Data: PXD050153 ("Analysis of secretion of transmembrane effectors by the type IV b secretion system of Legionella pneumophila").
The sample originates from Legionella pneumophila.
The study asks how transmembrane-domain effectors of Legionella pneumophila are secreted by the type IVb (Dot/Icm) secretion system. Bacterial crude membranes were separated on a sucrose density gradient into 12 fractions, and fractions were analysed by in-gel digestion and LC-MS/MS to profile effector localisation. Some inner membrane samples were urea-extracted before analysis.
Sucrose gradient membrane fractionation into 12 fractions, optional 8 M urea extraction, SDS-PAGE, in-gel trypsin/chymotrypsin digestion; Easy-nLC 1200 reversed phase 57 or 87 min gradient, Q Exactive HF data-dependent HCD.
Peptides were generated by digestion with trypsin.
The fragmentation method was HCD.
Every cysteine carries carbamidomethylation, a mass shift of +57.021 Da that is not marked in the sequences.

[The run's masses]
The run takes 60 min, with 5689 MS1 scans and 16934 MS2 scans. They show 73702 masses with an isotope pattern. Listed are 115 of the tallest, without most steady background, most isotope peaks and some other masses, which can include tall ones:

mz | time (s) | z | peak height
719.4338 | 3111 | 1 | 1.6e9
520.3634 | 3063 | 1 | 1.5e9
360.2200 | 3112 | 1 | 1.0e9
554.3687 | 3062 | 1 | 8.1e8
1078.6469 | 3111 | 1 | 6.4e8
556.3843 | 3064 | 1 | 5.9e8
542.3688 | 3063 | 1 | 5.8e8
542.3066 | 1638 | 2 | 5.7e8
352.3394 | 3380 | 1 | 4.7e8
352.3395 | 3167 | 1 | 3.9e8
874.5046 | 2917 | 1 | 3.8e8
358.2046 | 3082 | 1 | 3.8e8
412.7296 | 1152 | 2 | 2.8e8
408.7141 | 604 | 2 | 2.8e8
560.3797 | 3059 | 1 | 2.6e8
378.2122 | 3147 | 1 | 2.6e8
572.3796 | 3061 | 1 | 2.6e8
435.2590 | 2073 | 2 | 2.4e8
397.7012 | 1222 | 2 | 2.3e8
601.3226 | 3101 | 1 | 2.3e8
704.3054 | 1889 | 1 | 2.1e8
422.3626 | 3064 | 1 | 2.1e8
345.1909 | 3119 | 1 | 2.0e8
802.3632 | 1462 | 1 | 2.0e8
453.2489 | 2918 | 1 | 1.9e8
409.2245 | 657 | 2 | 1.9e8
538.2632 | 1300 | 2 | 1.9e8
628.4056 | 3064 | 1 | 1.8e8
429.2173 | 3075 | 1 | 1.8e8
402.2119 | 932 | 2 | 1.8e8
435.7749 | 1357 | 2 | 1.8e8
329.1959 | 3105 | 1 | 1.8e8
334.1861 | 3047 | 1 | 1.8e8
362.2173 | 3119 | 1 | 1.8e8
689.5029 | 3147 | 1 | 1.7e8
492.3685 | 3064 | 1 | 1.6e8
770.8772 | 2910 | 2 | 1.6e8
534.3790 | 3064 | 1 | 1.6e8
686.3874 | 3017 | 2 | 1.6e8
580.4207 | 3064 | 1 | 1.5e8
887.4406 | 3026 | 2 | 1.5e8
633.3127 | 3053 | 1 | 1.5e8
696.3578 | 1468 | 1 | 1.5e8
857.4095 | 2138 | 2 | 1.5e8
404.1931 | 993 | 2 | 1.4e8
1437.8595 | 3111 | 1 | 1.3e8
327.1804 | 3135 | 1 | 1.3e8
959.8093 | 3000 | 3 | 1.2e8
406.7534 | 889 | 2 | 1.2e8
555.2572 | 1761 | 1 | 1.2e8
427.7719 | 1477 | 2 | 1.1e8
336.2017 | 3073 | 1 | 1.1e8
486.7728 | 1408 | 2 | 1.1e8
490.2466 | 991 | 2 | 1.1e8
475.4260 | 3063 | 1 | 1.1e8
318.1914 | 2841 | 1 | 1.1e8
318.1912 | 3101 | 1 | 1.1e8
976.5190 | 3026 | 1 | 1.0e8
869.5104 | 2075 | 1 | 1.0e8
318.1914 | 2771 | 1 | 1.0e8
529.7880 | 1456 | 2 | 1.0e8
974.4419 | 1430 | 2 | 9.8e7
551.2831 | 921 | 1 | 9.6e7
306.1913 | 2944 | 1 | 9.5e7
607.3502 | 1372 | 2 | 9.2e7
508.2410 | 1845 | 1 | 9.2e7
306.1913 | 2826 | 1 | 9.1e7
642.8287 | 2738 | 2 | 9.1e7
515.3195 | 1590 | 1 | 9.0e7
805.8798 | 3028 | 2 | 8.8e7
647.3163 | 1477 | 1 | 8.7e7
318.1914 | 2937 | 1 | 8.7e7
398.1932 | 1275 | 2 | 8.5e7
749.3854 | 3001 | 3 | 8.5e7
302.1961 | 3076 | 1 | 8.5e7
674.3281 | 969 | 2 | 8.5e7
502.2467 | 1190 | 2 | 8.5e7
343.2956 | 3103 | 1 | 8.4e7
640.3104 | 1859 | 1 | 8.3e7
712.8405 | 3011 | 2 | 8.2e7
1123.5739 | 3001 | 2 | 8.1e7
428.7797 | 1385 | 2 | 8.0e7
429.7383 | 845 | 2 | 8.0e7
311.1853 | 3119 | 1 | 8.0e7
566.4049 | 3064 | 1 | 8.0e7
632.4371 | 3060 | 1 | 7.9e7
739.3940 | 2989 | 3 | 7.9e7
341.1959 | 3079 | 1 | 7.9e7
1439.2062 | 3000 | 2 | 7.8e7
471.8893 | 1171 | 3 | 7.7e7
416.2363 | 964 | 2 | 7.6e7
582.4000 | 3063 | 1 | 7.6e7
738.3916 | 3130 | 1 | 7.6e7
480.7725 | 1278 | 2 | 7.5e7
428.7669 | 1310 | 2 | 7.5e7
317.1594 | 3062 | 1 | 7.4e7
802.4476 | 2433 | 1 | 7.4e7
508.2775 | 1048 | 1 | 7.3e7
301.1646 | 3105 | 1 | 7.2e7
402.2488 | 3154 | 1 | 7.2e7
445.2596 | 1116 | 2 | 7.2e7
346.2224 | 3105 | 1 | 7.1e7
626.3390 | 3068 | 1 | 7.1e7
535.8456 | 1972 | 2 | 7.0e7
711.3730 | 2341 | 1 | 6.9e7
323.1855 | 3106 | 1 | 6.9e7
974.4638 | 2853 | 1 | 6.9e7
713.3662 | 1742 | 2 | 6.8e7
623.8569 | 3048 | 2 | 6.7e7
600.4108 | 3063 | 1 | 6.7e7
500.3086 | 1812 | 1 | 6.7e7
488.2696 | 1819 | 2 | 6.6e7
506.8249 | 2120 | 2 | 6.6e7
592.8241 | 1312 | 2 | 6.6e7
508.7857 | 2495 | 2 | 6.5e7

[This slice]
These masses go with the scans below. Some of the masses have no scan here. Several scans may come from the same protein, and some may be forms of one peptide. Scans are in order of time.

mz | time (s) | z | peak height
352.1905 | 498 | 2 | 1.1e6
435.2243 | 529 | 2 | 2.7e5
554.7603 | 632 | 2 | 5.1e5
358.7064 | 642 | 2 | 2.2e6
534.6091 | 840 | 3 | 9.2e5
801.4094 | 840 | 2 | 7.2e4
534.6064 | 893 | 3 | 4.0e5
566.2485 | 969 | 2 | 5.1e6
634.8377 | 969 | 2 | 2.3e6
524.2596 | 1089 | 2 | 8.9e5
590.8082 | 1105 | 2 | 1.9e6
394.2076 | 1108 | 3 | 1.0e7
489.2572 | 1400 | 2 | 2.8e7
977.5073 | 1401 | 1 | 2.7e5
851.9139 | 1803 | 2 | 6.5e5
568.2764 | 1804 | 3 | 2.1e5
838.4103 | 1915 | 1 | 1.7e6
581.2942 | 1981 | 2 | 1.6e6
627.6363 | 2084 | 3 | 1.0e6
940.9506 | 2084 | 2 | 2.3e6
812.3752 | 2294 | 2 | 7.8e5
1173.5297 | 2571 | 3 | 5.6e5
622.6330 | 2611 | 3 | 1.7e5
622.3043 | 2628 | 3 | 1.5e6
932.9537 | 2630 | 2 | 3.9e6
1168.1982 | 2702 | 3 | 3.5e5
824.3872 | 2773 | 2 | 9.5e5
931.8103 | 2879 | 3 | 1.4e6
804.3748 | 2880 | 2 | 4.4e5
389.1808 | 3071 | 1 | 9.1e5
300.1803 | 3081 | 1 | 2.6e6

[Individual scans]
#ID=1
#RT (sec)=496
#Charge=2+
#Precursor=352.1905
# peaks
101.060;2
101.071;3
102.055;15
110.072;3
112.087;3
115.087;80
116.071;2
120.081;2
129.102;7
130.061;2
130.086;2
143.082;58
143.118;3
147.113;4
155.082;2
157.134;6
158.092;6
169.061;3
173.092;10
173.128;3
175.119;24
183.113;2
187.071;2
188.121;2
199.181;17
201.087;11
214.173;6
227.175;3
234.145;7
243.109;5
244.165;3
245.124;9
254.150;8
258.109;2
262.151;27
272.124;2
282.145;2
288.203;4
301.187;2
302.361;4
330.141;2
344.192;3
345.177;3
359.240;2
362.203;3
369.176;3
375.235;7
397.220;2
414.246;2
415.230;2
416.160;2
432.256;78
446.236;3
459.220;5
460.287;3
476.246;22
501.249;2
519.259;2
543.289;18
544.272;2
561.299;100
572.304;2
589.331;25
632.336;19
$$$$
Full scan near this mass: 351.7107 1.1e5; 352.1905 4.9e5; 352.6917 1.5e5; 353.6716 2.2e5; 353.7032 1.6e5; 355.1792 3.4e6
Sequence: AAEGISR, probability 99%
What each peak is:
| m/z | ion |
|---|---|
| 175.119 | y1+ |
| 262.151 | y2+ |
| 375.235 | y3+ |
| 432.256 | y4+ |
| 561.299 | y5+ |
| 632.336 | y6+ |
| 143.082 | b2+ |
| 272.124 | b3+ |
| 158.092 | y1-NH3+ |
| 245.124 | y2-NH3+ |
| 414.246 | y4-H2O+ |
| 415.230 | y4-NH3+ |
| 543.289 | y5-H2O+ |
| 544.272 | y5-NH3+ |
| 115.087 | a2+ |
| 169.061 | int. EG-H2O |
| 173.092 | int. AE-CO |
| 187.071 | int. EG |
| 201.087 | int. AE |
| 258.109 | int. AEG |
| 102.055 | Imm-E |
| 112.087 | Imm-R-NH3 |

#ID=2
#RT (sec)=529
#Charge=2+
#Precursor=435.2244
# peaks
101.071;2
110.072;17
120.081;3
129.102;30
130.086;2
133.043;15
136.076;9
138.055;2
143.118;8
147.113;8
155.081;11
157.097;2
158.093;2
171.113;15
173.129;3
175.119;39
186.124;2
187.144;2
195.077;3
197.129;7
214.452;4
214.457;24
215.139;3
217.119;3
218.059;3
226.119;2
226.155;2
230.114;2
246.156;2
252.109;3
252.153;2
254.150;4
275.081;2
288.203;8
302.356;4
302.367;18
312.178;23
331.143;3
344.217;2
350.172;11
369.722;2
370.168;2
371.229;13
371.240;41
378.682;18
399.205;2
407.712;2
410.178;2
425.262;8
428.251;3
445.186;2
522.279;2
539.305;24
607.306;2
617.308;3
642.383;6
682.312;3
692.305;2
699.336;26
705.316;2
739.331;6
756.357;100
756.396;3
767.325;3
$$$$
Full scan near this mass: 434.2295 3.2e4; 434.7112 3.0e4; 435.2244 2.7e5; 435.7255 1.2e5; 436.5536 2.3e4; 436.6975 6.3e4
Sequence: IGCNIHR, probability 99%
What each peak is:
| m/z | ion |
|---|---|
| 175.119 | y1+ |
| 312.178 | y2+ |
| 425.262 | y3+ |
| 539.305 | y4+ |
| 699.336 | y5+ |
| 350.172 | y5++ |
| 756.357 | y6+ |
| 378.682 | y6++ |
| 171.113 | b2+ |
| 331.143 | b3+ |
| 445.186 | b4+ |
| 158.093 | y1-NH3+ |
| 522.279 | y4-NH3+ |
| 682.312 | y5-NH3+ |
| 739.331 | y6-NH3+ |
| 370.168 | y6-NH3++ |
| 143.118 | a2+ |
| 218.059 | int. GC |
| 275.081 | int. CN |
| 110.072 | Imm-H |
| 133.043 | Imm-C(cam) |

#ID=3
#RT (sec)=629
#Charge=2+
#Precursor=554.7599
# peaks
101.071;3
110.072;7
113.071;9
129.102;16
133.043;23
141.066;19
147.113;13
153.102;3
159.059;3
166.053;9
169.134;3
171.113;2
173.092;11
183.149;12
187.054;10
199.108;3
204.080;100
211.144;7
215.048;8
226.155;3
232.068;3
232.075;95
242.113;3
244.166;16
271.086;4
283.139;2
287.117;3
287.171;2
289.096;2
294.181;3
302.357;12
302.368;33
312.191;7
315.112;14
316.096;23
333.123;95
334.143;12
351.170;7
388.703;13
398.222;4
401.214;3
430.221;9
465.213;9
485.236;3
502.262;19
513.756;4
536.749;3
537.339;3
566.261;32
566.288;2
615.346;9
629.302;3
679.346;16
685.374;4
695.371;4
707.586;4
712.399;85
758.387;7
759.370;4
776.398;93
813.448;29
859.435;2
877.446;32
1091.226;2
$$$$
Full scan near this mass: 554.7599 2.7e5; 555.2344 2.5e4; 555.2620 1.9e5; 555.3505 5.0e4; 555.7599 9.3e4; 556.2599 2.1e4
Sequence: CATPITNGM[Oxidation]K, probability 99%
What each peak is:
| m/z | ion |
|---|---|
| 147.113 | y1+ |
| 351.170 | y3+ |
| 465.213 | y4+ |
| 566.261 | y5+ |
| 679.346 | y6+ |
| 776.398 | y7+ |
| 388.703 | y7++ |
| 877.446 | y8+ |
| 232.075 | b2+ |
| 333.123 | b3+ |
| 129.102 | y1-H2O+ |
| 287.171 | y3-CH4SO+ |
| 334.143 | y3-NH3+ |
| 401.214 | y4-CH4SO+ |
| 502.262 | y5-CH4SO+ |
| 615.346 | y6-CH4SO+ |
| 712.399 | y7-CH4SO+ |
| 758.387 | y7-H2O+ |
| 759.370 | y7-NH3+ |
| 813.448 | y8-CH4SO+ |
| 859.435 | y8-H2O+ |
| 430.221 | y8-H2O++ |
| 315.112 | b3-H2O+ |
| 133.043 | a1+ |
| 204.080 | a2+ |
| 171.113 | int. TP-CO |
| 173.092 | int. AT |
| 183.149 | int. PI-CO |
| 199.108 | int. TP |
| 211.144 | int. PI |
| 294.181 | int. TPI-H2O |
| 312.191 | int. TPI |

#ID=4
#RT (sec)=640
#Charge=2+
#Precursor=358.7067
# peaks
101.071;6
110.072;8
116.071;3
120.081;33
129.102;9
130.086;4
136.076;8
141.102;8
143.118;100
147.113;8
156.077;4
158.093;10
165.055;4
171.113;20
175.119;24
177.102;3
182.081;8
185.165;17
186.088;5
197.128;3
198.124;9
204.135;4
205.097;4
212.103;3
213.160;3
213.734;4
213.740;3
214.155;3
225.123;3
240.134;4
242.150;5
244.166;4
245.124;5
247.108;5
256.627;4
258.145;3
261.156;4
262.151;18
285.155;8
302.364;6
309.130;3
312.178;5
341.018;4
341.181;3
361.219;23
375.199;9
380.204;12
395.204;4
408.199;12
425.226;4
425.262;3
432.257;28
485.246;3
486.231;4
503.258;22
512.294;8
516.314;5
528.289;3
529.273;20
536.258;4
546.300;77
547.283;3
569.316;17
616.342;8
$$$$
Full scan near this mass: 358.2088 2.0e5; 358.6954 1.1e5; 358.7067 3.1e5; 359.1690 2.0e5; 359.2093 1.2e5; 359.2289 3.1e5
Sequence: GLNAVSR, probability 98%
What each peak is:
| m/z | ion |
|---|---|
| 175.119 | y1+ |
| 262.151 | y2+ |
| 361.219 | y3+ |
| 432.257 | y4+ |
| 546.300 | y5+ |
| 171.113 | b2+ |
| 285.155 | b3+ |
| 158.093 | y1-NH3+ |
| 245.124 | y2-NH3+ |
| 528.289 | y5-H2O+ |
| 529.273 | y5-NH3+ |
| 143.118 | a2+ |
| 186.088 | int. NA |
| 240.134 | int. AVS-H2O |
| 258.145 | int. AVS |

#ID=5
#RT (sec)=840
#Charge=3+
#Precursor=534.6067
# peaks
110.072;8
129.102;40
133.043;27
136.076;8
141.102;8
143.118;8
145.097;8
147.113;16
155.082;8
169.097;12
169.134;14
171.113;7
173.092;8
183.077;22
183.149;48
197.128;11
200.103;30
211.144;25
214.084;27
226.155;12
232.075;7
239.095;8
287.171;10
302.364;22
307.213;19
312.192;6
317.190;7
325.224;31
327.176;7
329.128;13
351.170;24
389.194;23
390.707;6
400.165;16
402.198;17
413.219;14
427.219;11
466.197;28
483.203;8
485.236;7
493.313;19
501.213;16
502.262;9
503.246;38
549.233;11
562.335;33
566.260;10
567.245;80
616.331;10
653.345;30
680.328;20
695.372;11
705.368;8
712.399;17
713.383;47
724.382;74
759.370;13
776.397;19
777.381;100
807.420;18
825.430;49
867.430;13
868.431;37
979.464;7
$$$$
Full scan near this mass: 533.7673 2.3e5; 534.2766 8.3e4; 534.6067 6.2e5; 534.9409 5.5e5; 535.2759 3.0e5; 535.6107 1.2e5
Sequence: KPVPACATPITN[Deamidated]GM[Oxidation]K, probability 99%
What each peak is:
| m/z | ion |
|---|---|
| 147.113 | y1+ |
| 351.170 | y3+ |
| 466.197 | y4+ |
| 567.245 | y5+ |
| 680.328 | y6+ |
| 777.381 | y7+ |
| 389.194 | y7++ |
| 226.155 | b2+ |
| 325.224 | b3+ |
| 493.313 | b5+ |
| 653.345 | b6+ |
| 327.176 | b6++ |
| 724.382 | b7+ |
| 825.430 | b8+ |
| 413.219 | b8++ |
| 129.102 | y1-H2O+ |
| 287.171 | y3-CH4SO+ |
| 402.198 | y4-CH4SO+ |
| 503.246 | y5-CH4SO+ |
| 549.233 | y5-H2O+ |
| 616.331 | y6-CH4SO+ |
| 713.383 | y7-CH4SO+ |
| 759.370 | y7-H2O+ |
| 307.213 | b3-H2O+ |
| 807.420 | b8-H2O+ |
| 141.102 | int. PA-CO |
| 145.097 | int. AT-CO |
| 155.082 | int. AT-H2O |
| 169.097 | int. PA |
| 169.134 | int. PV-CO |
| 173.092 | int. AT |
| 183.149 | int. PI-CO |
| 197.128 | int. PV |
| 211.144 | int. PI |
| 232.075 | int. AC |
| 312.192 | int. TPI |
| 329.128 | int. PAC |
| 400.165 | int. PACA |
| 427.219 | int. PITN[Deamidated] |
| 501.213 | int. PACAT |
| 133.043 | Imm-C(cam) |

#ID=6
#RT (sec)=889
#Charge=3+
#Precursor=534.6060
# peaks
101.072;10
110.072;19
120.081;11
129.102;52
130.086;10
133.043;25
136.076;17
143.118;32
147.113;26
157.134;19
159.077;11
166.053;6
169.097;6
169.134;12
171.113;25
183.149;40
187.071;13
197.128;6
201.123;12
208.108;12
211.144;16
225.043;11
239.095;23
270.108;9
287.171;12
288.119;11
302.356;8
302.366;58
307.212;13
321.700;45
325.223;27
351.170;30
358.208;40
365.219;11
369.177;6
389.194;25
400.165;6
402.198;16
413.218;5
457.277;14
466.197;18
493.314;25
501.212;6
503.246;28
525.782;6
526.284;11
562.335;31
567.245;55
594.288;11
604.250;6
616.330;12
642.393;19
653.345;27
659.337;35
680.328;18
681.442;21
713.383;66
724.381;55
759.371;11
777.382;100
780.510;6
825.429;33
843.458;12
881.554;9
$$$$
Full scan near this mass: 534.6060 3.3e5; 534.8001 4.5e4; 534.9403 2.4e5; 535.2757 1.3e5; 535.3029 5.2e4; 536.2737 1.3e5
Same precursor as scan 5. Recurring here: scan 5's b8++, y1+, y3+, y4+, y5+, y6+, y7+ and y7++.
Sequence: KPVPACATPITN[Deamidated]GM[Oxidation]K, probability 99%
What each peak is:
| m/z | ion |
|---|---|
| 147.113 | y1+ |
| 351.170 | y3+ |
| 466.197 | y4+ |
| 567.245 | y5+ |
| 680.328 | y6+ |
| 777.382 | y7+ |
| 389.194 | y7++ |
| 325.223 | b3+ |
| 493.314 | b5+ |
| 653.345 | b6+ |
| 724.381 | b7+ |
| 825.429 | b8+ |
| 413.218 | b8++ |
| 129.102 | y1-H2O+ |
| 130.086 | y1-NH3+ |
| 287.171 | y3-CH4SO+ |
| 402.198 | y4-CH4SO+ |
| 503.246 | y5-CH4SO+ |
| 616.330 | y6-CH4SO+ |
| 713.383 | y7-CH4SO+ |
| 759.371 | y7-H2O+ |
| 307.212 | b3-H2O+ |
| 365.219 | int. PVPA |
| 400.165 | int. PACA |
| 501.212 | int. PACAT |
| 133.043 | Imm-C(cam) |

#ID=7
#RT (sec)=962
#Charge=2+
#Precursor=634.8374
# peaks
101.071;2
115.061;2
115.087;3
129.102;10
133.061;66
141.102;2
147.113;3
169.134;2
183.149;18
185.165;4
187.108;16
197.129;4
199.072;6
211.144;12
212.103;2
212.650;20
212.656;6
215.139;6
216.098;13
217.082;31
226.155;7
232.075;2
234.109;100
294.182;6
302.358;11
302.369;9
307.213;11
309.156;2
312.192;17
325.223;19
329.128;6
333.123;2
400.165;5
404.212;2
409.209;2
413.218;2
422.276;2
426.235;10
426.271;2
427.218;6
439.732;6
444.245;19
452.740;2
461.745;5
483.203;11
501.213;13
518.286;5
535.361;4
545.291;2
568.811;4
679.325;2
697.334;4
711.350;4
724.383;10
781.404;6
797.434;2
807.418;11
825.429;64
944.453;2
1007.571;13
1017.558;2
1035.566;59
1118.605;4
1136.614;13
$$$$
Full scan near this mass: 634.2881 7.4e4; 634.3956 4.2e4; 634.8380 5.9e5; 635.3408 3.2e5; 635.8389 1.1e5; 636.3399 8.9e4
Compared with scan 6, this peptide measures about 333.14 Da lighter. Recurring here: that scan's b3+, b7+, b8+ and b8++. Shifted by that mass: that scan's y4+ to 133.061 (y1+ here), y5+ to 234.109 (y2+ here), y7+ to 444.245 (y4+ here).
Sequence: KPVPACATPITN, probability 99%
What each peak is:
| m/z | ion |
|---|---|
| 133.061 | y1+ |
| 234.109 | y2+ |
| 444.245 | y4+ |
| 545.291 | y5+ |
| 944.453 | y9+ |
| 226.155 | b2+ |
| 325.223 | b3+ |
| 422.276 | b4+ |
| 724.383 | b7+ |
| 825.429 | b8+ |
| 413.218 | b8++ |
| 461.745 | b9++ |
| 1035.566 | b10+ |
| 518.286 | b10++ |
| 1136.614 | b11+ |
| 568.811 | b11++ |
| 216.098 | y2-H2O+ |
| 217.082 | y2-NH3+ |
| 426.235 | y4-H2O+ |
| 427.218 | y4-NH3+ |
| 307.213 | b3-H2O+ |
| 807.418 | b8-H2O+ |
| 404.212 | b8-H2O++ |
| 452.740 | b9-H2O++ |
| 1017.558 | b10-H2O+ |
| 1118.605 | b11-H2O+ |
| 797.434 | a8+ |
| 1007.571 | a10+ |
| 169.134 | int. PV-CO |
| 183.149 | int. PI-CO |
| 197.129 | int. PV |
| 211.144 | int. PI |
| 215.139 | int. IT |
| 232.075 | int. AC |
| 294.182 | int. PVP |
| 312.192 | int. TPI |
| 329.128 | int. PAC |
| 333.123 | int. CAT |
| 400.165 | int. PACA |
| 501.213 | int. PACAT |

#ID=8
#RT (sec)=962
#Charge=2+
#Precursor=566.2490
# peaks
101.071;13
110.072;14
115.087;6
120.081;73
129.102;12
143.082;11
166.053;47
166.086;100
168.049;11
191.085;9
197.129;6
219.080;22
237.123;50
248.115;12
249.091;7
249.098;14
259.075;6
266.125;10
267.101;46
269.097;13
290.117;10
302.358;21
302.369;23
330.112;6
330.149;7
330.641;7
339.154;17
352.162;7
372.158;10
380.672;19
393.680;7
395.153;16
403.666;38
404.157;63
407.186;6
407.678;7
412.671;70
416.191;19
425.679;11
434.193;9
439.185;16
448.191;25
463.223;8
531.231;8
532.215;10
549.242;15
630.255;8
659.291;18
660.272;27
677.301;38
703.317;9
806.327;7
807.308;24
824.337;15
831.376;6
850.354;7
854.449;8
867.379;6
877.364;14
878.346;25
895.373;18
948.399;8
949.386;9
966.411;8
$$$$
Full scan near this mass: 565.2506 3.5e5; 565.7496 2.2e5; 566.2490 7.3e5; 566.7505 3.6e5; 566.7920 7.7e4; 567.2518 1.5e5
Sequence: QHGPEQM[Oxidation]AAF, probability 99%
What each peak is:
| m/z | ion |
|---|---|
| 166.086 | y1+ |
| 237.123 | y2+ |
| 266.125 | b2+ |
| 549.242 | b5+ |
| 677.301 | b6+ |
| 339.154 | b6++ |
| 824.337 | b7+ |
| 412.671 | b7++ |
| 895.373 | b8+ |
| 448.191 | b8++ |
| 966.411 | b9+ |
| 248.115 | b2-H2O+ |
| 249.098 | b2-NH3+ |
| 531.231 | b5-H2O+ |
| 532.215 | b5-NH3+ |
| 659.291 | b6-H2O+ |
| 660.272 | b6-NH3+ |
| 330.149 | b6-H2O++ |
| 330.641 | b6-NH3++ |
| 806.327 | b7-H2O+ |
| 807.308 | b7-NH3+ |
| 403.666 | b7-H2O++ |
| 404.157 | b7-NH3++ |
| 831.376 | b8-CH4SO+ |
| 877.364 | b8-H2O+ |
| 878.346 | b8-NH3+ |
| 439.185 | b8-H2O++ |
| 948.399 | b9-H2O+ |
| 949.386 | b9-NH3+ |
| 101.071 | a1+ |
| 867.379 | a8+ |
| 115.087 | int. AA-CO |
| 143.082 | int. AA |
| 191.085 | int. M[Oxidation]A-CO |
| 219.080 | int. M[Oxidation]A |
| 290.117 | int. M[Oxidation]AA |
| 110.072 | Imm-H |
| 120.081 | Imm-F |

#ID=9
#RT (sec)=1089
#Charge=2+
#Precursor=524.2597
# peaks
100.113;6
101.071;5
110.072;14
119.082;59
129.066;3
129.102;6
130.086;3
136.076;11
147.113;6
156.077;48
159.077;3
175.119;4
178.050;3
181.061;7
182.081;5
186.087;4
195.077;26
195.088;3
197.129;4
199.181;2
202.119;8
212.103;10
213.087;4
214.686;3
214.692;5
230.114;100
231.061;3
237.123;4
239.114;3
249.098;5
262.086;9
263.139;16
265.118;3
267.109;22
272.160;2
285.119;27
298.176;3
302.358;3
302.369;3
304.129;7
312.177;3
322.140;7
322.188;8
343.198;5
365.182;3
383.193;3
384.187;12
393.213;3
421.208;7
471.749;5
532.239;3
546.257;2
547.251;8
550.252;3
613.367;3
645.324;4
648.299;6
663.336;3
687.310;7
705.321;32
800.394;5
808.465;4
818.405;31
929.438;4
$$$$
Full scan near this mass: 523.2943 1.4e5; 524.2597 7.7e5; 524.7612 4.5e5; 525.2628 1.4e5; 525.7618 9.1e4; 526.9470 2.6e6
Sequence: TQIGTYVEH, probability 99%
What each peak is:
| m/z | ion |
|---|---|
| 156.077 | y1+ |
| 285.119 | y2+ |
| 384.187 | y3+ |
| 547.251 | y4+ |
| 648.299 | y5+ |
| 705.321 | y6+ |
| 818.405 | y7+ |
| 230.114 | b2+ |
| 343.198 | b3+ |
| 267.109 | y2-H2O+ |
| 687.310 | y6-H2O+ |
| 800.394 | y7-H2O+ |
| 929.438 | y8-NH3+ |
| 212.103 | b2-H2O+ |
| 213.087 | b2-NH3+ |
| 383.193 | b4-NH3+ |
| 202.119 | a2+ |
| 159.077 | int. GT |
| 237.123 | int. TY-CO |
| 263.139 | int. YV |
| 265.118 | int. TY |
| 272.160 | int. IGT |
| 304.129 | int. GTY-H2O |
| 322.140 | int. GTY |
| 421.208 | int. GTYV |
| 101.071 | Imm-Q |
| 110.072 | Imm-H |
| 136.076 | Imm-Y |

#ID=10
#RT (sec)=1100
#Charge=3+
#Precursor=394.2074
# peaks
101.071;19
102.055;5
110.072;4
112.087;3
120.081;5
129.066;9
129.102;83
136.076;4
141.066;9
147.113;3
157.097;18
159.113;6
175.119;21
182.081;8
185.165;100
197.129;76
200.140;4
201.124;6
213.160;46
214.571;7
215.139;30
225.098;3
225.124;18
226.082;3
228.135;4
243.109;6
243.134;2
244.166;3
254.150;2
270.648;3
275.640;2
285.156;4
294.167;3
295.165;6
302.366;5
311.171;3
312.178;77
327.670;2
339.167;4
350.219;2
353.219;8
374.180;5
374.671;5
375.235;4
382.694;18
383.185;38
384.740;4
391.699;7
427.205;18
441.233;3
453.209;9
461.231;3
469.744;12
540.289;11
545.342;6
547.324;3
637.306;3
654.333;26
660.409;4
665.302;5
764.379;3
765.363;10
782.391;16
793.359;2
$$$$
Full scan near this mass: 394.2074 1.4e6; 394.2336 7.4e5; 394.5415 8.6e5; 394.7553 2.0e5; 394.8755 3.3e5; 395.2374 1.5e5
Sequence: ELGVQNLDHR, probability 99%
What each peak is:
| m/z | ion |
|---|---|
| 175.119 | y1+ |
| 312.178 | y2+ |
| 427.205 | y3+ |
| 540.289 | y4+ |
| 270.648 | y4++ |
| 654.333 | y5+ |
| 327.670 | y5++ |
| 782.391 | y6+ |
| 391.699 | y6++ |
| 441.233 | y7++ |
| 469.744 | y8++ |
| 243.134 | b2+ |
| 294.167 | y2-H2O+ |
| 637.306 | y5-NH3+ |
| 764.379 | y6-H2O+ |
| 765.363 | y6-NH3+ |
| 382.694 | y6-H2O++ |
| 383.185 | y6-NH3++ |
| 461.231 | y8-NH3++ |
| 225.124 | b2-H2O+ |
| 102.055 | a1+ |
| 215.139 | a2+ |
| 285.156 | int. GVQ |
| 101.071 | Imm-Q |
| 110.072 | Imm-H |
| 112.087 | Imm-R-NH3 |

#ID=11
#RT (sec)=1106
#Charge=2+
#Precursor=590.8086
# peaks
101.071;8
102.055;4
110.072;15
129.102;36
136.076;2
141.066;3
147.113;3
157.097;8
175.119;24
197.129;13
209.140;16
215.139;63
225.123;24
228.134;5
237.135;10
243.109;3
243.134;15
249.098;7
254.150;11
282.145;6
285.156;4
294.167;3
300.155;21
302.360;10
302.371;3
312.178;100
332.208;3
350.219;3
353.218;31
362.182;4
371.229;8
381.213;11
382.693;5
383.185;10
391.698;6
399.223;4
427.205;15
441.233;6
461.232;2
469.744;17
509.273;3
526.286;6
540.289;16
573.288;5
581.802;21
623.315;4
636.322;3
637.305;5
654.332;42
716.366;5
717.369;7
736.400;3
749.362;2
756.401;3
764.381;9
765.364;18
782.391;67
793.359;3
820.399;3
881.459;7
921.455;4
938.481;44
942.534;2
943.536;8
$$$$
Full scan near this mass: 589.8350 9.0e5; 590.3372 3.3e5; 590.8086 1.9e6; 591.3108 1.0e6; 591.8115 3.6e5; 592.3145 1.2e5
Same neutral mass as scan 10, at another charge and at about the same time. The peaks in common include that scan's y2+, y3+, y4+, y5+, y6+, y6++, y7++ and y8++.
Sequence: ELGVQNLDHR, probability 99%
What each peak is:
| m/z | ion |
|---|---|
| 175.119 | y1+ |
| 312.178 | y2+ |
| 427.205 | y3+ |
| 540.289 | y4+ |
| 654.332 | y5+ |
| 782.391 | y6+ |
| 391.698 | y6++ |
| 881.459 | y7+ |
| 441.233 | y7++ |
| 938.481 | y8+ |
| 469.744 | y8++ |
| 526.286 | y9++ |
| 243.134 | b2+ |
| 300.155 | b3+ |
| 399.223 | b4+ |
| 294.167 | y2-H2O+ |
| 636.322 | y5-H2O+ |
| 637.305 | y5-NH3+ |
| 764.381 | y6-H2O+ |
| 765.364 | y6-NH3+ |
| 382.693 | y6-H2O++ |
| 383.185 | y6-NH3++ |
| 921.455 | y8-NH3+ |
| 461.232 | y8-NH3++ |
| 225.123 | b2-H2O+ |
| 282.145 | b3-H2O+ |
| 381.213 | b4-H2O+ |
| 509.273 | b5-H2O+ |
| 623.315 | b6-H2O+ |
| 736.400 | b7-H2O+ |
| 102.055 | a1+ |
| 215.139 | a2+ |
| 371.229 | a4+ |
| 581.802 | p-H2O++ |
| 129.102 | int. GV-CO |
| 157.097 | int. GV |
| 228.134 | int. VQ |
| 243.109 | int. QN |
| 285.156 | int. GVQ |
| 101.071 | Imm-Q |
| 110.072 | Imm-H |

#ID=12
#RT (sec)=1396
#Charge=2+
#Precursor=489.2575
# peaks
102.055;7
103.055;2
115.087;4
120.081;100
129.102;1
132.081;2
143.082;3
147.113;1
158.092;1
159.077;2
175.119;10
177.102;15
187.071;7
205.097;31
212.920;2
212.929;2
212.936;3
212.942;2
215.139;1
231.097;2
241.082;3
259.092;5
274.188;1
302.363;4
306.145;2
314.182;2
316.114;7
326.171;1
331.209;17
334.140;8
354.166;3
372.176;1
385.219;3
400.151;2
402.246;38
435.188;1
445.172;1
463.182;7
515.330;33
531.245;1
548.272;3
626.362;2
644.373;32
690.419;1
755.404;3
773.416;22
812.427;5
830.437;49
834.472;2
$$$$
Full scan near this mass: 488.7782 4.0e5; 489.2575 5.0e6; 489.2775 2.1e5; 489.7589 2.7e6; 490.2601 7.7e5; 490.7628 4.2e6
Sequence: FGEEIAGVR, probability 99%
What each peak is:
| m/z | ion |
|---|---|
| 175.119 | y1+ |
| 274.188 | y2+ |
| 331.209 | y3+ |
| 402.246 | y4+ |
| 515.330 | y5+ |
| 644.373 | y6+ |
| 773.416 | y7+ |
| 830.437 | y8+ |
| 205.097 | b2+ |
| 334.140 | b3+ |
| 463.182 | b4+ |
| 158.092 | y1-NH3+ |
| 314.182 | y3-NH3+ |
| 385.219 | y4-NH3+ |
| 626.362 | y6-H2O+ |
| 755.404 | y7-H2O+ |
| 812.427 | y8-H2O+ |
| 445.172 | b4-H2O+ |
| 177.102 | a2+ |
| 306.145 | a3+ |
| 435.188 | a4+ |
| 159.077 | int. GE-CO |
| 187.071 | int. GE |
| 231.097 | int. EE-CO |
| 241.082 | int. EE-H2O |
| 259.092 | int. EE |
| 316.114 | int. GEE |
| 354.166 | int. EEI-H2O |
| 372.176 | int. EEI |
| 102.055 | Imm-E |
| 120.081 | Imm-F |

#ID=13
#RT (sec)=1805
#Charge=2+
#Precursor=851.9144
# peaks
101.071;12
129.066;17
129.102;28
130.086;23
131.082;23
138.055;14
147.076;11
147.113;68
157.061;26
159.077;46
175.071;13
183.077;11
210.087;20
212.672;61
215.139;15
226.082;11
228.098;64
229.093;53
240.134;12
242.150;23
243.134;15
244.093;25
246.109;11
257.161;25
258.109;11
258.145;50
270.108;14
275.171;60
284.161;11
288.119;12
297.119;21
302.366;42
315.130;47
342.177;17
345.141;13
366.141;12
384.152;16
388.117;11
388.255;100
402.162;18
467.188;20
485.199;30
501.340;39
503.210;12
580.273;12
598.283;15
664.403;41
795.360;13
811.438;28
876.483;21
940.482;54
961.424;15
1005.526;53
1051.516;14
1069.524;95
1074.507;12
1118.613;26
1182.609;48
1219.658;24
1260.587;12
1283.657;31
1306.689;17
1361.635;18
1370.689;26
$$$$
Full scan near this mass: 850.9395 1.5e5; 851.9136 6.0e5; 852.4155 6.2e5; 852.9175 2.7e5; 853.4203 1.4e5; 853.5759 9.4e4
Sequence: ASSSSTLEEM[Oxidation]YLLQK, probability 99%
What each peak is:
| m/z | ion |
|---|---|
| 147.113 | y1+ |
| 275.171 | y2+ |
| 388.255 | y3+ |
| 501.340 | y4+ |
| 664.403 | y5+ |
| 811.438 | y6+ |
| 940.482 | y7+ |
| 1069.524 | y8+ |
| 1182.609 | y9+ |
| 1283.657 | y10+ |
| 1370.689 | y11+ |
| 159.077 | b2+ |
| 246.109 | b3+ |
| 129.102 | y1-H2O+ |
| 130.086 | y1-NH3+ |
| 257.161 | y2-H2O+ |
| 258.145 | y2-NH3+ |
| 876.483 | y7-CH4SO+ |
| 1005.526 | y8-CH4SO+ |
| 1051.516 | y8-H2O+ |
| 1118.613 | y9-CH4SO+ |
| 1219.658 | y10-CH4SO+ |
| 1306.689 | y11-CH4SO+ |
| 228.098 | b3-H2O+ |
| 315.130 | b4-H2O+ |
| 402.162 | b5-H2O+ |
| 503.210 | b6-H2O+ |
| 131.082 | a2+ |
| 147.076 | int. SS-CO |
| 157.061 | int. SS-H2O |
| 175.071 | int. SS |
| 215.139 | int. TL |
| 242.150 | int. LQ |
| 243.134 | int. LE |
| 101.071 | Imm-Q |

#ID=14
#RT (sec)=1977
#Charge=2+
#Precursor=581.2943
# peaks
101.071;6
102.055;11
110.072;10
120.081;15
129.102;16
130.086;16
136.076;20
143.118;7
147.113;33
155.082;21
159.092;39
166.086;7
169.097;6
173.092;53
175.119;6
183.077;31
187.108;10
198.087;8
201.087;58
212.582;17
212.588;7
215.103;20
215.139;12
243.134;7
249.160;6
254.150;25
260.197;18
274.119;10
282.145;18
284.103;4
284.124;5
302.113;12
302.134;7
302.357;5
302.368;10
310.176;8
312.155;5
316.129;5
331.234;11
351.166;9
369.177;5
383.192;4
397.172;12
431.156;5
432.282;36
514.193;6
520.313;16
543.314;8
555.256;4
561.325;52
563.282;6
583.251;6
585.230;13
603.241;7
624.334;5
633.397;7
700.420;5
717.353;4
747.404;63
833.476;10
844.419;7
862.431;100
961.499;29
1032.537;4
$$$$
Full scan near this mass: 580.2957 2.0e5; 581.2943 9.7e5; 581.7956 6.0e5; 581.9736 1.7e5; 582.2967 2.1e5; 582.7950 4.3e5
Sequence: EAVDWETALK, probability 99%
What each peak is:
| m/z | ion |
|---|---|
| 147.113 | y1+ |
| 260.197 | y2+ |
| 331.234 | y3+ |
| 432.282 | y4+ |
| 561.325 | y5+ |
| 747.404 | y6+ |
| 862.431 | y7+ |
| 961.499 | y8+ |
| 1032.537 | y9+ |
| 201.087 | b2+ |
| 129.102 | y1-H2O+ |
| 130.086 | y1-NH3+ |
| 543.314 | y5-H2O+ |
| 844.419 | y7-H2O+ |
| 183.077 | b2-H2O+ |
| 282.145 | b3-H2O+ |
| 397.172 | b4-H2O+ |
| 583.251 | b5-H2O+ |
| 102.055 | a1+ |
| 173.092 | a2+ |
| 187.108 | int. VD-CO |
| 215.103 | int. VD |
| 274.119 | int. DW-CO |
| 284.124 | int. ETA-H2O |
| 302.113 | int. DW |
| 302.134 | int. ETA |
| 316.129 | int. WE |
| 431.156 | int. DWE |
| 159.092 | Imm-W |

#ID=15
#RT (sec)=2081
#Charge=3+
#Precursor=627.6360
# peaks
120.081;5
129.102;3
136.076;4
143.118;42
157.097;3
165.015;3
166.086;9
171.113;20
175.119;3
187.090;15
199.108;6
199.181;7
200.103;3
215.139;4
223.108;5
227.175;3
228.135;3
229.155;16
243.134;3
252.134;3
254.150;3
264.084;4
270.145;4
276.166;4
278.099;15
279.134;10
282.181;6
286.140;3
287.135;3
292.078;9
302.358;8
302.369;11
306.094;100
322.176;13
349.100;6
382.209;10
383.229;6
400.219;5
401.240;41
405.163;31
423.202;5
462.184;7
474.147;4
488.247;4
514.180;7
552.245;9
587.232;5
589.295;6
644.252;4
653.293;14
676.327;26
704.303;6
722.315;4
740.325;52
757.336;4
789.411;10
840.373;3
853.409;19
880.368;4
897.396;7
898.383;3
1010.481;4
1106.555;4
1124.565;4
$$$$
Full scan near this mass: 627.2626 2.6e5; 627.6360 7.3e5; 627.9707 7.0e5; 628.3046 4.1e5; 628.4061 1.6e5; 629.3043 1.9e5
Sequence: AVDDENLGTLISTEM[Oxidation]TR, probability 99%
What each peak is:
| m/z | ion |
|---|---|
| 175.119 | y1+ |
| 276.166 | y2+ |
| 423.202 | y3+ |
| 552.245 | y4+ |
| 653.293 | y5+ |
| 740.325 | y6+ |
| 853.409 | y7+ |
| 1124.565 | y10+ |
| 171.113 | b2+ |
| 286.140 | b3+ |
| 644.252 | b6+ |
| 757.336 | b7+ |
| 488.247 | y4-CH4SO+ |
| 589.295 | y5-CH4SO+ |
| 676.327 | y6-CH4SO+ |
| 722.315 | y6-H2O+ |
| 789.411 | y7-CH4SO+ |
| 1106.555 | y10-H2O+ |
| 897.396 | b9-H2O+ |
| 898.383 | b9-NH3+ |
| 1010.481 | b10-H2O+ |
| 143.118 | a2+ |
| 474.147 | int. DDEN |

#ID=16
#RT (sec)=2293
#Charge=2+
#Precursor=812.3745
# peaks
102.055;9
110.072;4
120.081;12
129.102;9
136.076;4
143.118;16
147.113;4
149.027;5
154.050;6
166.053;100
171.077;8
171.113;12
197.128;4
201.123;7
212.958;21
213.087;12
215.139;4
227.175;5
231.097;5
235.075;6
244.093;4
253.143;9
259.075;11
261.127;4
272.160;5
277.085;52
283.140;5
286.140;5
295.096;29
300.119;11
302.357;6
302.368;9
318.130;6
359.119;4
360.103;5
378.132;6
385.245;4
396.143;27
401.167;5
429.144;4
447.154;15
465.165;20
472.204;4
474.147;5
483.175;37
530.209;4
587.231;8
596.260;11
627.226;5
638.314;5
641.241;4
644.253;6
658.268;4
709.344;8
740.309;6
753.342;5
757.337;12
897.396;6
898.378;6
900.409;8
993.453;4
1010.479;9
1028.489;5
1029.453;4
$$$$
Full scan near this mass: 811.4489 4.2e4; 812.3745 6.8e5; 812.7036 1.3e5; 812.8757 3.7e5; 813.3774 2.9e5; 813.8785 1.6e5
Compared with scan 15, this peptide measures about 257.15 Da lighter. The peaks in common include scan 15's b2+, b3+, b6+ and b7+. Shifted by that mass: that scan's y3+ to 166.053 (y1+ here), y4+ to 295.096 (y2+ here), y5+ to 396.143 (y3+ here), y6+ to 483.175 (y4+ here), y7+ to 596.260 (y5+ here).
Sequence: AVDDENLGTLISTEM[Oxidation], probability 99%
What each peak is:
| m/z | ion |
|---|---|
| 166.053 | y1+ |
| 295.096 | y2+ |
| 396.143 | y3+ |
| 483.175 | y4+ |
| 596.260 | y5+ |
| 709.344 | y6+ |
| 171.113 | b2+ |
| 286.140 | b3+ |
| 401.167 | b4+ |
| 530.209 | b5+ |
| 644.253 | b6+ |
| 757.337 | b7+ |
| 1028.489 | b10+ |
| 231.097 | y2-CH4SO+ |
| 277.085 | y2-H2O+ |
| 378.132 | y3-H2O+ |
| 465.165 | y4-H2O+ |
| 627.226 | b6-NH3+ |
| 740.309 | b7-NH3+ |
| 897.396 | b9-H2O+ |
| 898.378 | b9-NH3+ |
| 1010.479 | b10-H2O+ |
| 143.118 | a2+ |
| 197.128 | int. TL-H2O |
| 201.123 | int. IS |
| 215.139 | int. TL |
| 227.175 | int. LI |
| 244.093 | int. EN |
| 272.160 | int. LGT |
| 300.119 | int. STE-H2O |
| 318.130 | int. STE |
| 359.119 | int. DEN |
| 360.103 | int. DDE |
| 385.245 | int. LGTL |
| 472.204 | int. DENL |
| 474.147 | int. DDEN |
| 102.055 | Imm-E |

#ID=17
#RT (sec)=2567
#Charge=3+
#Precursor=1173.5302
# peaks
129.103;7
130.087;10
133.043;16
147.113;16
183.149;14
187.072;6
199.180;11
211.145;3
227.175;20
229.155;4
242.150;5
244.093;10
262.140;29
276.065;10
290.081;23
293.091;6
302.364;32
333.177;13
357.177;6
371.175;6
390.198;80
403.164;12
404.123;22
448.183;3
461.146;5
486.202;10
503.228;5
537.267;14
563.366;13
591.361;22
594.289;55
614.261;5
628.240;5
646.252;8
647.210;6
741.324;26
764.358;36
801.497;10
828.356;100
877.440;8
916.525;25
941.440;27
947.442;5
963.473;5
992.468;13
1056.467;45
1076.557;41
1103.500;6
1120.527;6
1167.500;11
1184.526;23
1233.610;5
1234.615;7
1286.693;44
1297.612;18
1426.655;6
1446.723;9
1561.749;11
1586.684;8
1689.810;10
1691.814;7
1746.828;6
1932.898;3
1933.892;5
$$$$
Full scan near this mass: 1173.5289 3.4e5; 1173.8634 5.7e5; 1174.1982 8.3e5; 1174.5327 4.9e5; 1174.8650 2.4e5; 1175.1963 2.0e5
Sequence: LLINHPLDCPICDQGGECELQDISM[Oxidation]GFGADK, probability 99%
What each peak is:
| m/z | ion |
|---|---|
| 147.113 | y1+ |
| 262.140 | y2+ |
| 333.177 | y3+ |
| 390.198 | y4+ |
| 537.267 | y5+ |
| 594.289 | y6+ |
| 741.324 | y7+ |
| 828.356 | y8+ |
| 941.440 | y9+ |
| 1056.467 | y10+ |
| 1184.526 | y11+ |
| 1297.612 | y12+ |
| 1426.655 | y13+ |
| 1586.684 | y14+ |
| 227.175 | b2+ |
| 591.361 | b5+ |
| 801.497 | b7+ |
| 916.525 | b8+ |
| 1076.557 | b9+ |
| 1286.693 | b11+ |
| 1446.723 | b12+ |
| 1561.749 | b13+ |
| 1689.810 | b14+ |
| 1746.828 | b15+ |
| 1932.898 | b17+ |
| 129.103 | y1-H2O+ |
| 130.087 | y1-NH3+ |
| 764.358 | y8-CH4SO+ |
| 877.440 | y9-CH4SO+ |
| 992.468 | y10-CH4SO+ |
| 1120.527 | y11-CH4SO+ |
| 1167.500 | y11-NH3+ |
| 1233.610 | y12-CH4SO+ |
| 199.180 | a2+ |
| 563.366 | a5+ |
| 183.149 | int. PL-CO |
| 187.072 | int. GE |
| 211.145 | int. PL |
| 242.150 | int. LQ |
| 244.093 | int. DQ |
| 276.065 | int. DC |
| 290.081 | int. EC |
| 357.177 | int. LQD |
| 371.175 | int. CPI |
| 403.164 | int. CEL |
| 404.123 | int. CDQ |
| 461.146 | int. CDQG |
| 486.202 | int. PLDC |
| 614.261 | int. PICDQ |
| 133.043 | Imm-C(cam) |
| 1234.615 | y12-CH4SO+ iso1 |
| 1933.892 | b17+ iso1 |

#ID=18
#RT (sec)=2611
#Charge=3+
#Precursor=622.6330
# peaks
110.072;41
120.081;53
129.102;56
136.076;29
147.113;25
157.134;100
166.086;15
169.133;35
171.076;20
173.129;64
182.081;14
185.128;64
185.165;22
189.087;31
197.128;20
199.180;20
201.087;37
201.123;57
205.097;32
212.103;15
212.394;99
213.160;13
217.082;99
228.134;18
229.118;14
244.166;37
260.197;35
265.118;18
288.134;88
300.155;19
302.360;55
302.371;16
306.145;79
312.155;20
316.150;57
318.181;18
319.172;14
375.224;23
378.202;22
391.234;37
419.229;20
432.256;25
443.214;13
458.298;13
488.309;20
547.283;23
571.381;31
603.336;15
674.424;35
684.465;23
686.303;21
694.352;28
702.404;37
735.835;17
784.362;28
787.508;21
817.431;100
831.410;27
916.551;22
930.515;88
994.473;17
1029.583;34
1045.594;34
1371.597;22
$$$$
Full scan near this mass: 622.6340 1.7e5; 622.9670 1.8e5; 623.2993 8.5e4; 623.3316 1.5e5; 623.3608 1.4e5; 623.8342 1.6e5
Sequence: ALNPVDFDYHFDLSGR, probability 99%
What each peak is:
| m/z | ion |
|---|---|
| 319.172 | y3+ |
| 432.256 | y4+ |
| 547.283 | y5+ |
| 694.352 | y6+ |
| 831.410 | y7+ |
| 994.473 | y8+ |
| 1371.597 | y11+ |
| 686.303 | y11++ |
| 735.835 | y12++ |
| 784.362 | y13++ |
| 185.128 | b2+ |
| 157.134 | a2+ |
| 312.155 | int. PVD |
| 316.150 | int. DLS |
| 110.072 | Imm-H |
| 120.081 | Imm-F |
| 136.076 | Imm-Y |

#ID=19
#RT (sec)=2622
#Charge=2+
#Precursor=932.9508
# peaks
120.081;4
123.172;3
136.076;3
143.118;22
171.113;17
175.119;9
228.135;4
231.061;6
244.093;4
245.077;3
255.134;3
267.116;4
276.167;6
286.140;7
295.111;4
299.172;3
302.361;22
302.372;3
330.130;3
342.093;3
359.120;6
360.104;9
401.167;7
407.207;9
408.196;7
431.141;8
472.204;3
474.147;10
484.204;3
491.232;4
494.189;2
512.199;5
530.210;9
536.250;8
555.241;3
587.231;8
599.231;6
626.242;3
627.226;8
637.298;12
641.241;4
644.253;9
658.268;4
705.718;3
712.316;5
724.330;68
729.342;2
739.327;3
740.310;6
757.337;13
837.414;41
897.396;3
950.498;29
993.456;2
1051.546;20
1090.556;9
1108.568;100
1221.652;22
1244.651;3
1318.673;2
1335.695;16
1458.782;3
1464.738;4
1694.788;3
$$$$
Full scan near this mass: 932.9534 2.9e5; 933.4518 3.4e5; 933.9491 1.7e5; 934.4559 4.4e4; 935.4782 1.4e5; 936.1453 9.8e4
Compared with scan 15, this peptide measures about 16.00 Da lighter. The peaks in common include scan 15's b2+, b3+, b6+, b7+, y1+ and y2+. Shifted by that mass: that scan's y3+ to 407.207, y4+ to 536.250, y5+ to 637.298, y6+ to 724.330, y7+ to 837.414.
Sequence: AVDDENLGTLISTEMTR, probability 99%
What each peak is:
| m/z | ion |
|---|---|
| 175.119 | y1+ |
| 276.167 | y2+ |
| 407.207 | y3+ |
| 536.250 | y4+ |
| 637.298 | y5+ |
| 724.330 | y6+ |
| 837.414 | y7+ |
| 950.498 | y8+ |
| 1051.546 | y9+ |
| 1108.568 | y10+ |
| 1221.652 | y11+ |
| 1335.695 | y12+ |
| 1464.738 | y13+ |
| 1694.788 | y15+ |
| 171.113 | b2+ |
| 286.140 | b3+ |
| 401.167 | b4+ |
| 530.210 | b5+ |
| 644.253 | b6+ |
| 757.337 | b7+ |
| 1090.556 | y10-H2O+ |
| 1318.673 | y12-NH3+ |
| 512.199 | b5-H2O+ |
| 626.242 | b6-H2O+ |
| 627.226 | b6-NH3+ |
| 739.327 | b7-H2O+ |
| 740.310 | b7-NH3+ |
| 897.396 | b9-H2O+ |
| 143.118 | a2+ |
| 729.342 | a7+ |
| 228.135 | int. NL |
| 231.061 | int. DD |
| 244.093 | int. EN |
| 245.077 | int. DE |
| 330.130 | int. VDD |
| 342.093 | int. DDE-H2O |
| 359.120 | int. DEN |
| 360.104 | int. DDE |
| 472.204 | int. DENL |
| 474.147 | int. DDEN |

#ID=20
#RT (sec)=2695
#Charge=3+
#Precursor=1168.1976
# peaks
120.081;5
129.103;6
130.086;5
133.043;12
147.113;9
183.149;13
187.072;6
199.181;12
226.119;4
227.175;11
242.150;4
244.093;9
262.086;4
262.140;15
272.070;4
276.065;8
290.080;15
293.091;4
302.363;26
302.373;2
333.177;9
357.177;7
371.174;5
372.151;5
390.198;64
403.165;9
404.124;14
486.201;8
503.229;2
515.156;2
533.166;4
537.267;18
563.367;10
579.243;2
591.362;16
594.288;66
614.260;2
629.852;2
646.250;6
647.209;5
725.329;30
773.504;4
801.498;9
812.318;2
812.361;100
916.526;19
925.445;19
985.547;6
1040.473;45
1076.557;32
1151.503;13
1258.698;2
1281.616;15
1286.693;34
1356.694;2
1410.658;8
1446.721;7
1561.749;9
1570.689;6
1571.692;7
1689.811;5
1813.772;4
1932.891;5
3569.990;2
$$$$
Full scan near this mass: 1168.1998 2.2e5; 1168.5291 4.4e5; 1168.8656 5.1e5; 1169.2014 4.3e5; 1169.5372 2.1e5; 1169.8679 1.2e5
Against scan 17, this peptide measures about 16.00 Da lighter. Shared peaks include scan 17's b14+, b17+, y1+, y2+, y3+, y4+, y5+ and y6+. Moved by the same mass: that scan's y7+ to 725.329, y8+ to 812.361, y9+ to 925.445, y10+ to 1040.473, y12+ to 1281.616.
Sequence: LLINHPLDCPICDQGGECELQDISMGFGADK, probability 99%
What each peak is:
| m/z | ion |
|---|---|
| 147.113 | y1+ |
| 262.140 | y2+ |
| 333.177 | y3+ |
| 390.198 | y4+ |
| 537.267 | y5+ |
| 594.288 | y6+ |
| 725.329 | y7+ |
| 812.361 | y8+ |
| 925.445 | y9+ |
| 1040.473 | y10+ |
| 1281.616 | y12+ |
| 1410.658 | y13+ |
| 1570.689 | y14+ |
| 1813.772 | y17+ |
| 227.175 | b2+ |
| 591.362 | b5+ |
| 801.498 | b7+ |
| 916.526 | b8+ |
| 1076.557 | b9+ |
| 1286.693 | b11+ |
| 1446.721 | b12+ |
| 1561.749 | b13+ |
| 1689.811 | b14+ |
| 1932.891 | b17+ |
| 129.103 | y1-H2O+ |
| 130.086 | y1-NH3+ |
| 1151.503 | y11-NH3+ |
| 199.181 | a2+ |
| 563.367 | a5+ |
| 773.504 | a7+ |
| 1258.698 | a11+ |
| 187.072 | int. GE |
| 242.150 | int. LQ |
| 244.093 | int. DQ |
| 262.086 | int. EC-CO |
| 272.070 | int. EC-H2O |
| 276.065 | int. DC |
| 290.080 | int. EC |
| 357.177 | int. LQD |
| 371.174 | int. CPI |
| 372.151 | int. QGGE |
| 403.165 | int. CEL |
| 404.124 | int. CDQ |
| 486.201 | int. PLDC |
| 614.260 | int. PICDQ |
| 120.081 | Imm-F |
| 133.043 | Imm-C(cam) |
| 1571.692 | y14+ iso1 |

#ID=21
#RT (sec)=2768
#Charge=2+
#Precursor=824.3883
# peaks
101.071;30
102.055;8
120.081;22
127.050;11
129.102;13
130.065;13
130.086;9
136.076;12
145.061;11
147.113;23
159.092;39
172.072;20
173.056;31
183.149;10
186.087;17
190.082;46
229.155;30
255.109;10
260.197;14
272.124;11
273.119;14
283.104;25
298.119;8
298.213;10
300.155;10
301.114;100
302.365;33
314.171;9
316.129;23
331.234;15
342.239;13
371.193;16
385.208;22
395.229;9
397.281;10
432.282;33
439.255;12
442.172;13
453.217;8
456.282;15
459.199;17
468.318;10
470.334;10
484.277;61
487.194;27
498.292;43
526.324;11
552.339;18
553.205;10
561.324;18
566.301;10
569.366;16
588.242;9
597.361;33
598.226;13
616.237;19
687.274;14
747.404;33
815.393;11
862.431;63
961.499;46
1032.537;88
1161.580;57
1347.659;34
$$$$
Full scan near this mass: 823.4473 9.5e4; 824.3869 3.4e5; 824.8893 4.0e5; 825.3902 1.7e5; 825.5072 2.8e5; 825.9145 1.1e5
Against scan 14, this peptide measures about 486.19 Da heavier. Recurring here: that scan's y2+, y3+, y4+, y5+, y6+, y7+, y8+ and y9+. Moved by the same mass: scan 14's b2+ to 687.274 (b6+ here).
Sequence: N[Deamidated]GQWEAVDWETALK, probability 95%
What each peak is:
| m/z | ion |
|---|---|
| 147.113 | y1+ |
| 260.197 | y2+ |
| 331.234 | y3+ |
| 432.282 | y4+ |
| 561.324 | y5+ |
| 747.404 | y6+ |
| 862.431 | y7+ |
| 961.499 | y8+ |
| 1032.537 | y9+ |
| 1161.580 | y10+ |
| 1347.659 | y11+ |
| 173.056 | b2+ |
| 301.114 | b3+ |
| 487.194 | b4+ |
| 616.237 | b5+ |
| 687.274 | b6+ |
| 129.102 | y1-H2O+ |
| 130.086 | y1-NH3+ |
| 283.104 | b3-H2O+ |
| 598.226 | b5-H2O+ |
| 145.061 | a2+ |
| 273.119 | a3+ |
| 459.199 | a4+ |
| 588.242 | a5+ |
| 186.087 | int. GQ |
| 298.119 | int. WE-H2O |
| 300.155 | int. EAV |
| 316.129 | int. WE |
| 101.071 | Imm-Q |
| 102.055 | Imm-E |
| 159.092 | Imm-W |

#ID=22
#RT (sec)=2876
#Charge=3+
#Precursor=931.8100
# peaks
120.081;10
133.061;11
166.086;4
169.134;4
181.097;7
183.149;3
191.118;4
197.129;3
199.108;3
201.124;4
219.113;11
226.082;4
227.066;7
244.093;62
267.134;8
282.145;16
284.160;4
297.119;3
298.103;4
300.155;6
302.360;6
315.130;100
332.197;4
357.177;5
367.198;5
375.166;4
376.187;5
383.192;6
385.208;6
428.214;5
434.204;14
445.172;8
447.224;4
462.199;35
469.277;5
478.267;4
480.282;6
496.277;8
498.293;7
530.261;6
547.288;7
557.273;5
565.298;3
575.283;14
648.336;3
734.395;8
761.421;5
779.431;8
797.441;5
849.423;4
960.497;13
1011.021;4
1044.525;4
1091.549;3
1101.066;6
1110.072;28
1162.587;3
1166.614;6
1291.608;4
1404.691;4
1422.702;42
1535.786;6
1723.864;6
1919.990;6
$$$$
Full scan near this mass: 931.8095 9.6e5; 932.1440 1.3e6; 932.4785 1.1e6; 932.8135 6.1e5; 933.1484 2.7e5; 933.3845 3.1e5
Sequence: DQAFLPTTPVSTLPYAEIDHQHSIL, probability 99%
What each peak is:
| m/z | ion |
|---|---|
| 469.277 | y4+ |
| 734.395 | y6+ |
| 849.423 | y7+ |
| 1091.549 | y9+ |
| 1162.587 | y10+ |
| 1422.702 | y12+ |
| 1535.786 | y13+ |
| 1723.864 | y15+ |
| 1919.990 | y17+ |
| 960.497 | y17++ |
| 1011.021 | y18++ |
| 1110.072 | y20++ |
| 1166.614 | y21++ |
| 244.093 | b2+ |
| 315.130 | b3+ |
| 462.199 | b4+ |
| 575.283 | b5+ |
| 1404.691 | y12-H2O+ |
| 1101.066 | y20-H2O++ |
| 226.082 | b2-H2O+ |
| 227.066 | b2-NH3+ |
| 297.119 | b3-H2O+ |
| 298.103 | b3-NH3+ |
| 445.172 | b4-NH3+ |
| 557.273 | b5-H2O+ |
| 434.204 | a4+ |
| 547.288 | a5+ |
| 169.134 | int. PV-CO |
| 181.097 | int. PT-H2O |
| 191.118 | int. AF-CO |
| 197.129 | int. PV |
| 199.108 | int. PT |
| 201.124 | int. SI |
| 219.113 | int. AF |
| 282.145 | int. PTT-H2O |
| 284.160 | int. PVS |
| 300.155 | int. PTT |
| 332.197 | int. AFL |
| 385.208 | int. TPVS |
| 496.277 | int. PTTPV |
| 498.293 | int. PVSTL |
| 120.081 | Imm-F |

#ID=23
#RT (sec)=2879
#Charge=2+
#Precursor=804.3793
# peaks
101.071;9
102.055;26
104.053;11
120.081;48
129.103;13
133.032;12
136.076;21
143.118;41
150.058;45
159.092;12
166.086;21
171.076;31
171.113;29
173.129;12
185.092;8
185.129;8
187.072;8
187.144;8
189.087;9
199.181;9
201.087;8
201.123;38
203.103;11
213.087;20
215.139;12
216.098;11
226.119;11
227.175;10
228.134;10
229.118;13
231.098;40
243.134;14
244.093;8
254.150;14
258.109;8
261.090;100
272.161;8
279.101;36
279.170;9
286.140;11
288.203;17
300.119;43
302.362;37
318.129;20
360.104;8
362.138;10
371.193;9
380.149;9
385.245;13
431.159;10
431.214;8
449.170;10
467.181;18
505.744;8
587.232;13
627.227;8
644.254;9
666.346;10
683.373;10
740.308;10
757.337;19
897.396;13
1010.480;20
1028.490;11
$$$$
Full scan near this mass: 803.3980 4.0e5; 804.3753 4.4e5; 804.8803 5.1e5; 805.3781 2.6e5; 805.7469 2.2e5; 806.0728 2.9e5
Relative to scan 16, this peptide measures about 15.99 Da lighter. Shared peaks include scan 16's b2+, b3+, b6+, b7+ and b10+. Shifted by that mass: that scan's y1+ to 150.058, y2+ to 279.101, y3+ to 380.149, y4+ to 467.181.
Sequence: AVDDENLGTLISTEM, probability 99%
What each peak is:
| m/z | ion |
|---|---|
| 150.058 | y1+ |
| 279.101 | y2+ |
| 380.149 | y3+ |
| 467.181 | y4+ |
| 171.113 | b2+ |
| 286.140 | b3+ |
| 644.254 | b6+ |
| 757.337 | b7+ |
| 1028.490 | b10+ |
| 261.090 | y2-H2O+ |
| 362.138 | y3-H2O+ |
| 449.170 | y4-H2O+ |
| 627.227 | b6-NH3+ |
| 740.308 | b7-NH3+ |
| 897.396 | b9-H2O+ |
| 1010.480 | b10-H2O+ |
| 143.118 | a2+ |
| 254.150 | int. LGT-H2O |
| 272.161 | int. LGT |
| 300.119 | int. STE-H2O |
| 318.129 | int. STE |
| 360.104 | int. DDE |
| 385.245 | int. LGTL |
| 431.214 | int. ISTE |
| 102.055 | Imm-E |
| 104.053 | Imm-M |

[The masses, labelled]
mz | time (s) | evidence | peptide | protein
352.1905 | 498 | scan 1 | AAEGISR | NADH-quinone oxidoreductase (A0AAN5PEI8)
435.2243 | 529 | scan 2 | IGCNIHR | NADH-quinone oxidoreductase (A0AAN5PEI8)
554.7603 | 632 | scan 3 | CATPITNGM[Oxidation]K | NADH-quinone oxidoreductase (A0AAN5PEI8)
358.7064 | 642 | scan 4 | GLNAVSR | NADH-quinone oxidoreductase (A0AAN5PEI8)
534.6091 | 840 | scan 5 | KPVPACATPITN[Deamidated]GM[Oxidation]K | NADH-quinone oxidoreductase (A0AAN5PEI8)
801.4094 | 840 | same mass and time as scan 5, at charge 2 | KPVPACATPITN[Deamidated]GM[Oxidation]K | NADH-quinone oxidoreductase (A0AAN5PEI8)
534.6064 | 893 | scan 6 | KPVPACATPITN[Deamidated]GM[Oxidation]K | NADH-quinone oxidoreductase (A0AAN5PEI8)
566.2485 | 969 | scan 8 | QHGPEQM[Oxidation]AAF | NADH-quinone oxidoreductase (A0AAN5PEI8)
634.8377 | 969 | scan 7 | KPVPACATPITN | NADH-quinone oxidoreductase (A0AAN5PEI8)
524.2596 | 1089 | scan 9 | TQIGTYVEH | NADH-quinone oxidoreductase (A0AAN5PEI8)
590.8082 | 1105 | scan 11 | ELGVQNLDHR | NADH-quinone oxidoreductase (A0AAN5PEI8)
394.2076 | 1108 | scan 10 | ELGVQNLDHR | NADH-quinone oxidoreductase (A0AAN5PEI8)
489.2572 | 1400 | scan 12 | FGEEIAGVR | NADH-quinone oxidoreductase (A0AAN5PEI8)
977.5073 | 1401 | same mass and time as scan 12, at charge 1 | FGEEIAGVR | NADH-quinone oxidoreductase (A0AAN5PEI8)
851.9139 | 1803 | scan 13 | ASSSSTLEEM[Oxidation]YLLQK | NADH-quinone oxidoreductase (A0AAN5PEI8)
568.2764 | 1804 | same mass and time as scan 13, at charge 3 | ASSSSTLEEM[Oxidation]YLLQK | NADH-quinone oxidoreductase (A0AAN5PEI8)
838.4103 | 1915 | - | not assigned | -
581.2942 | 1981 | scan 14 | EAVDWETALK | NADH-quinone oxidoreductase (A0AAN5PEI8)
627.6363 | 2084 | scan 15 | AVDDENLGTLISTEM[Oxidation]TR | NADH-quinone oxidoreductase (A0AAN5PEI8)
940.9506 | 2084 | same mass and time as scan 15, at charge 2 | AVDDENLGTLISTEM[Oxidation]TR | NADH-quinone oxidoreductase (A0AAN5PEI8)
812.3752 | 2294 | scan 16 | AVDDENLGTLISTEM[Oxidation] | NADH-quinone oxidoreductase (A0AAN5PEI8)
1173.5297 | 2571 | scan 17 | LLINHPLDCPICDQGGECELQDISM[Oxidation]GFGADK | NADH-quinone oxidoreductase (A0AAN5PEI8)
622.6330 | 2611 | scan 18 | ALNPVDFDYHFDLSGR | NADH-quinone oxidoreductase (A0AAN5PEI8)
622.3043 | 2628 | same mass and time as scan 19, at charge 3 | AVDDENLGTLISTEMTR | NADH-quinone oxidoreductase (A0AAN5PEI8)
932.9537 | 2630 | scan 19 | AVDDENLGTLISTEMTR | NADH-quinone oxidoreductase (A0AAN5PEI8)
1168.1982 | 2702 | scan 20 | LLINHPLDCPICDQGGECELQDISMGFGADK | NADH-quinone oxidoreductase (A0AAN5PEI8)
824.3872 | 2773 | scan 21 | N[Deamidated]GQWEAVDWETALK | NADH-quinone oxidoreductase (A0AAN5PEI8)
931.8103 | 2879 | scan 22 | DQAFLPTTPVSTLPYAEIDHQHSIL | NADH-quinone oxidoreductase (A0AAN5PEI8)
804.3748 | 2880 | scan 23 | AVDDENLGTLISTEM | NADH-quinone oxidoreductase (A0AAN5PEI8)
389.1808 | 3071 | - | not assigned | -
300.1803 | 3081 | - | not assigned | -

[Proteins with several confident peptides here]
- Scans 1, 2, 3, 4, 5, 6, 7, 8, 9, 10, 11, 12, 13, 14, 15, 16, 17, 18, 19, 20, 21, 22 and 23: 18 peptides of NADH-quinone oxidoreductase (JBJ86_04390, A0AAN5PEI8). These scans cover residues 57-71, 90-120, 129-145, 155-163, 174-182, 266-272, 281-294, 296-302, 306-330, 334-343, 351-375, 377-383 and 404-419 of its 783 residues.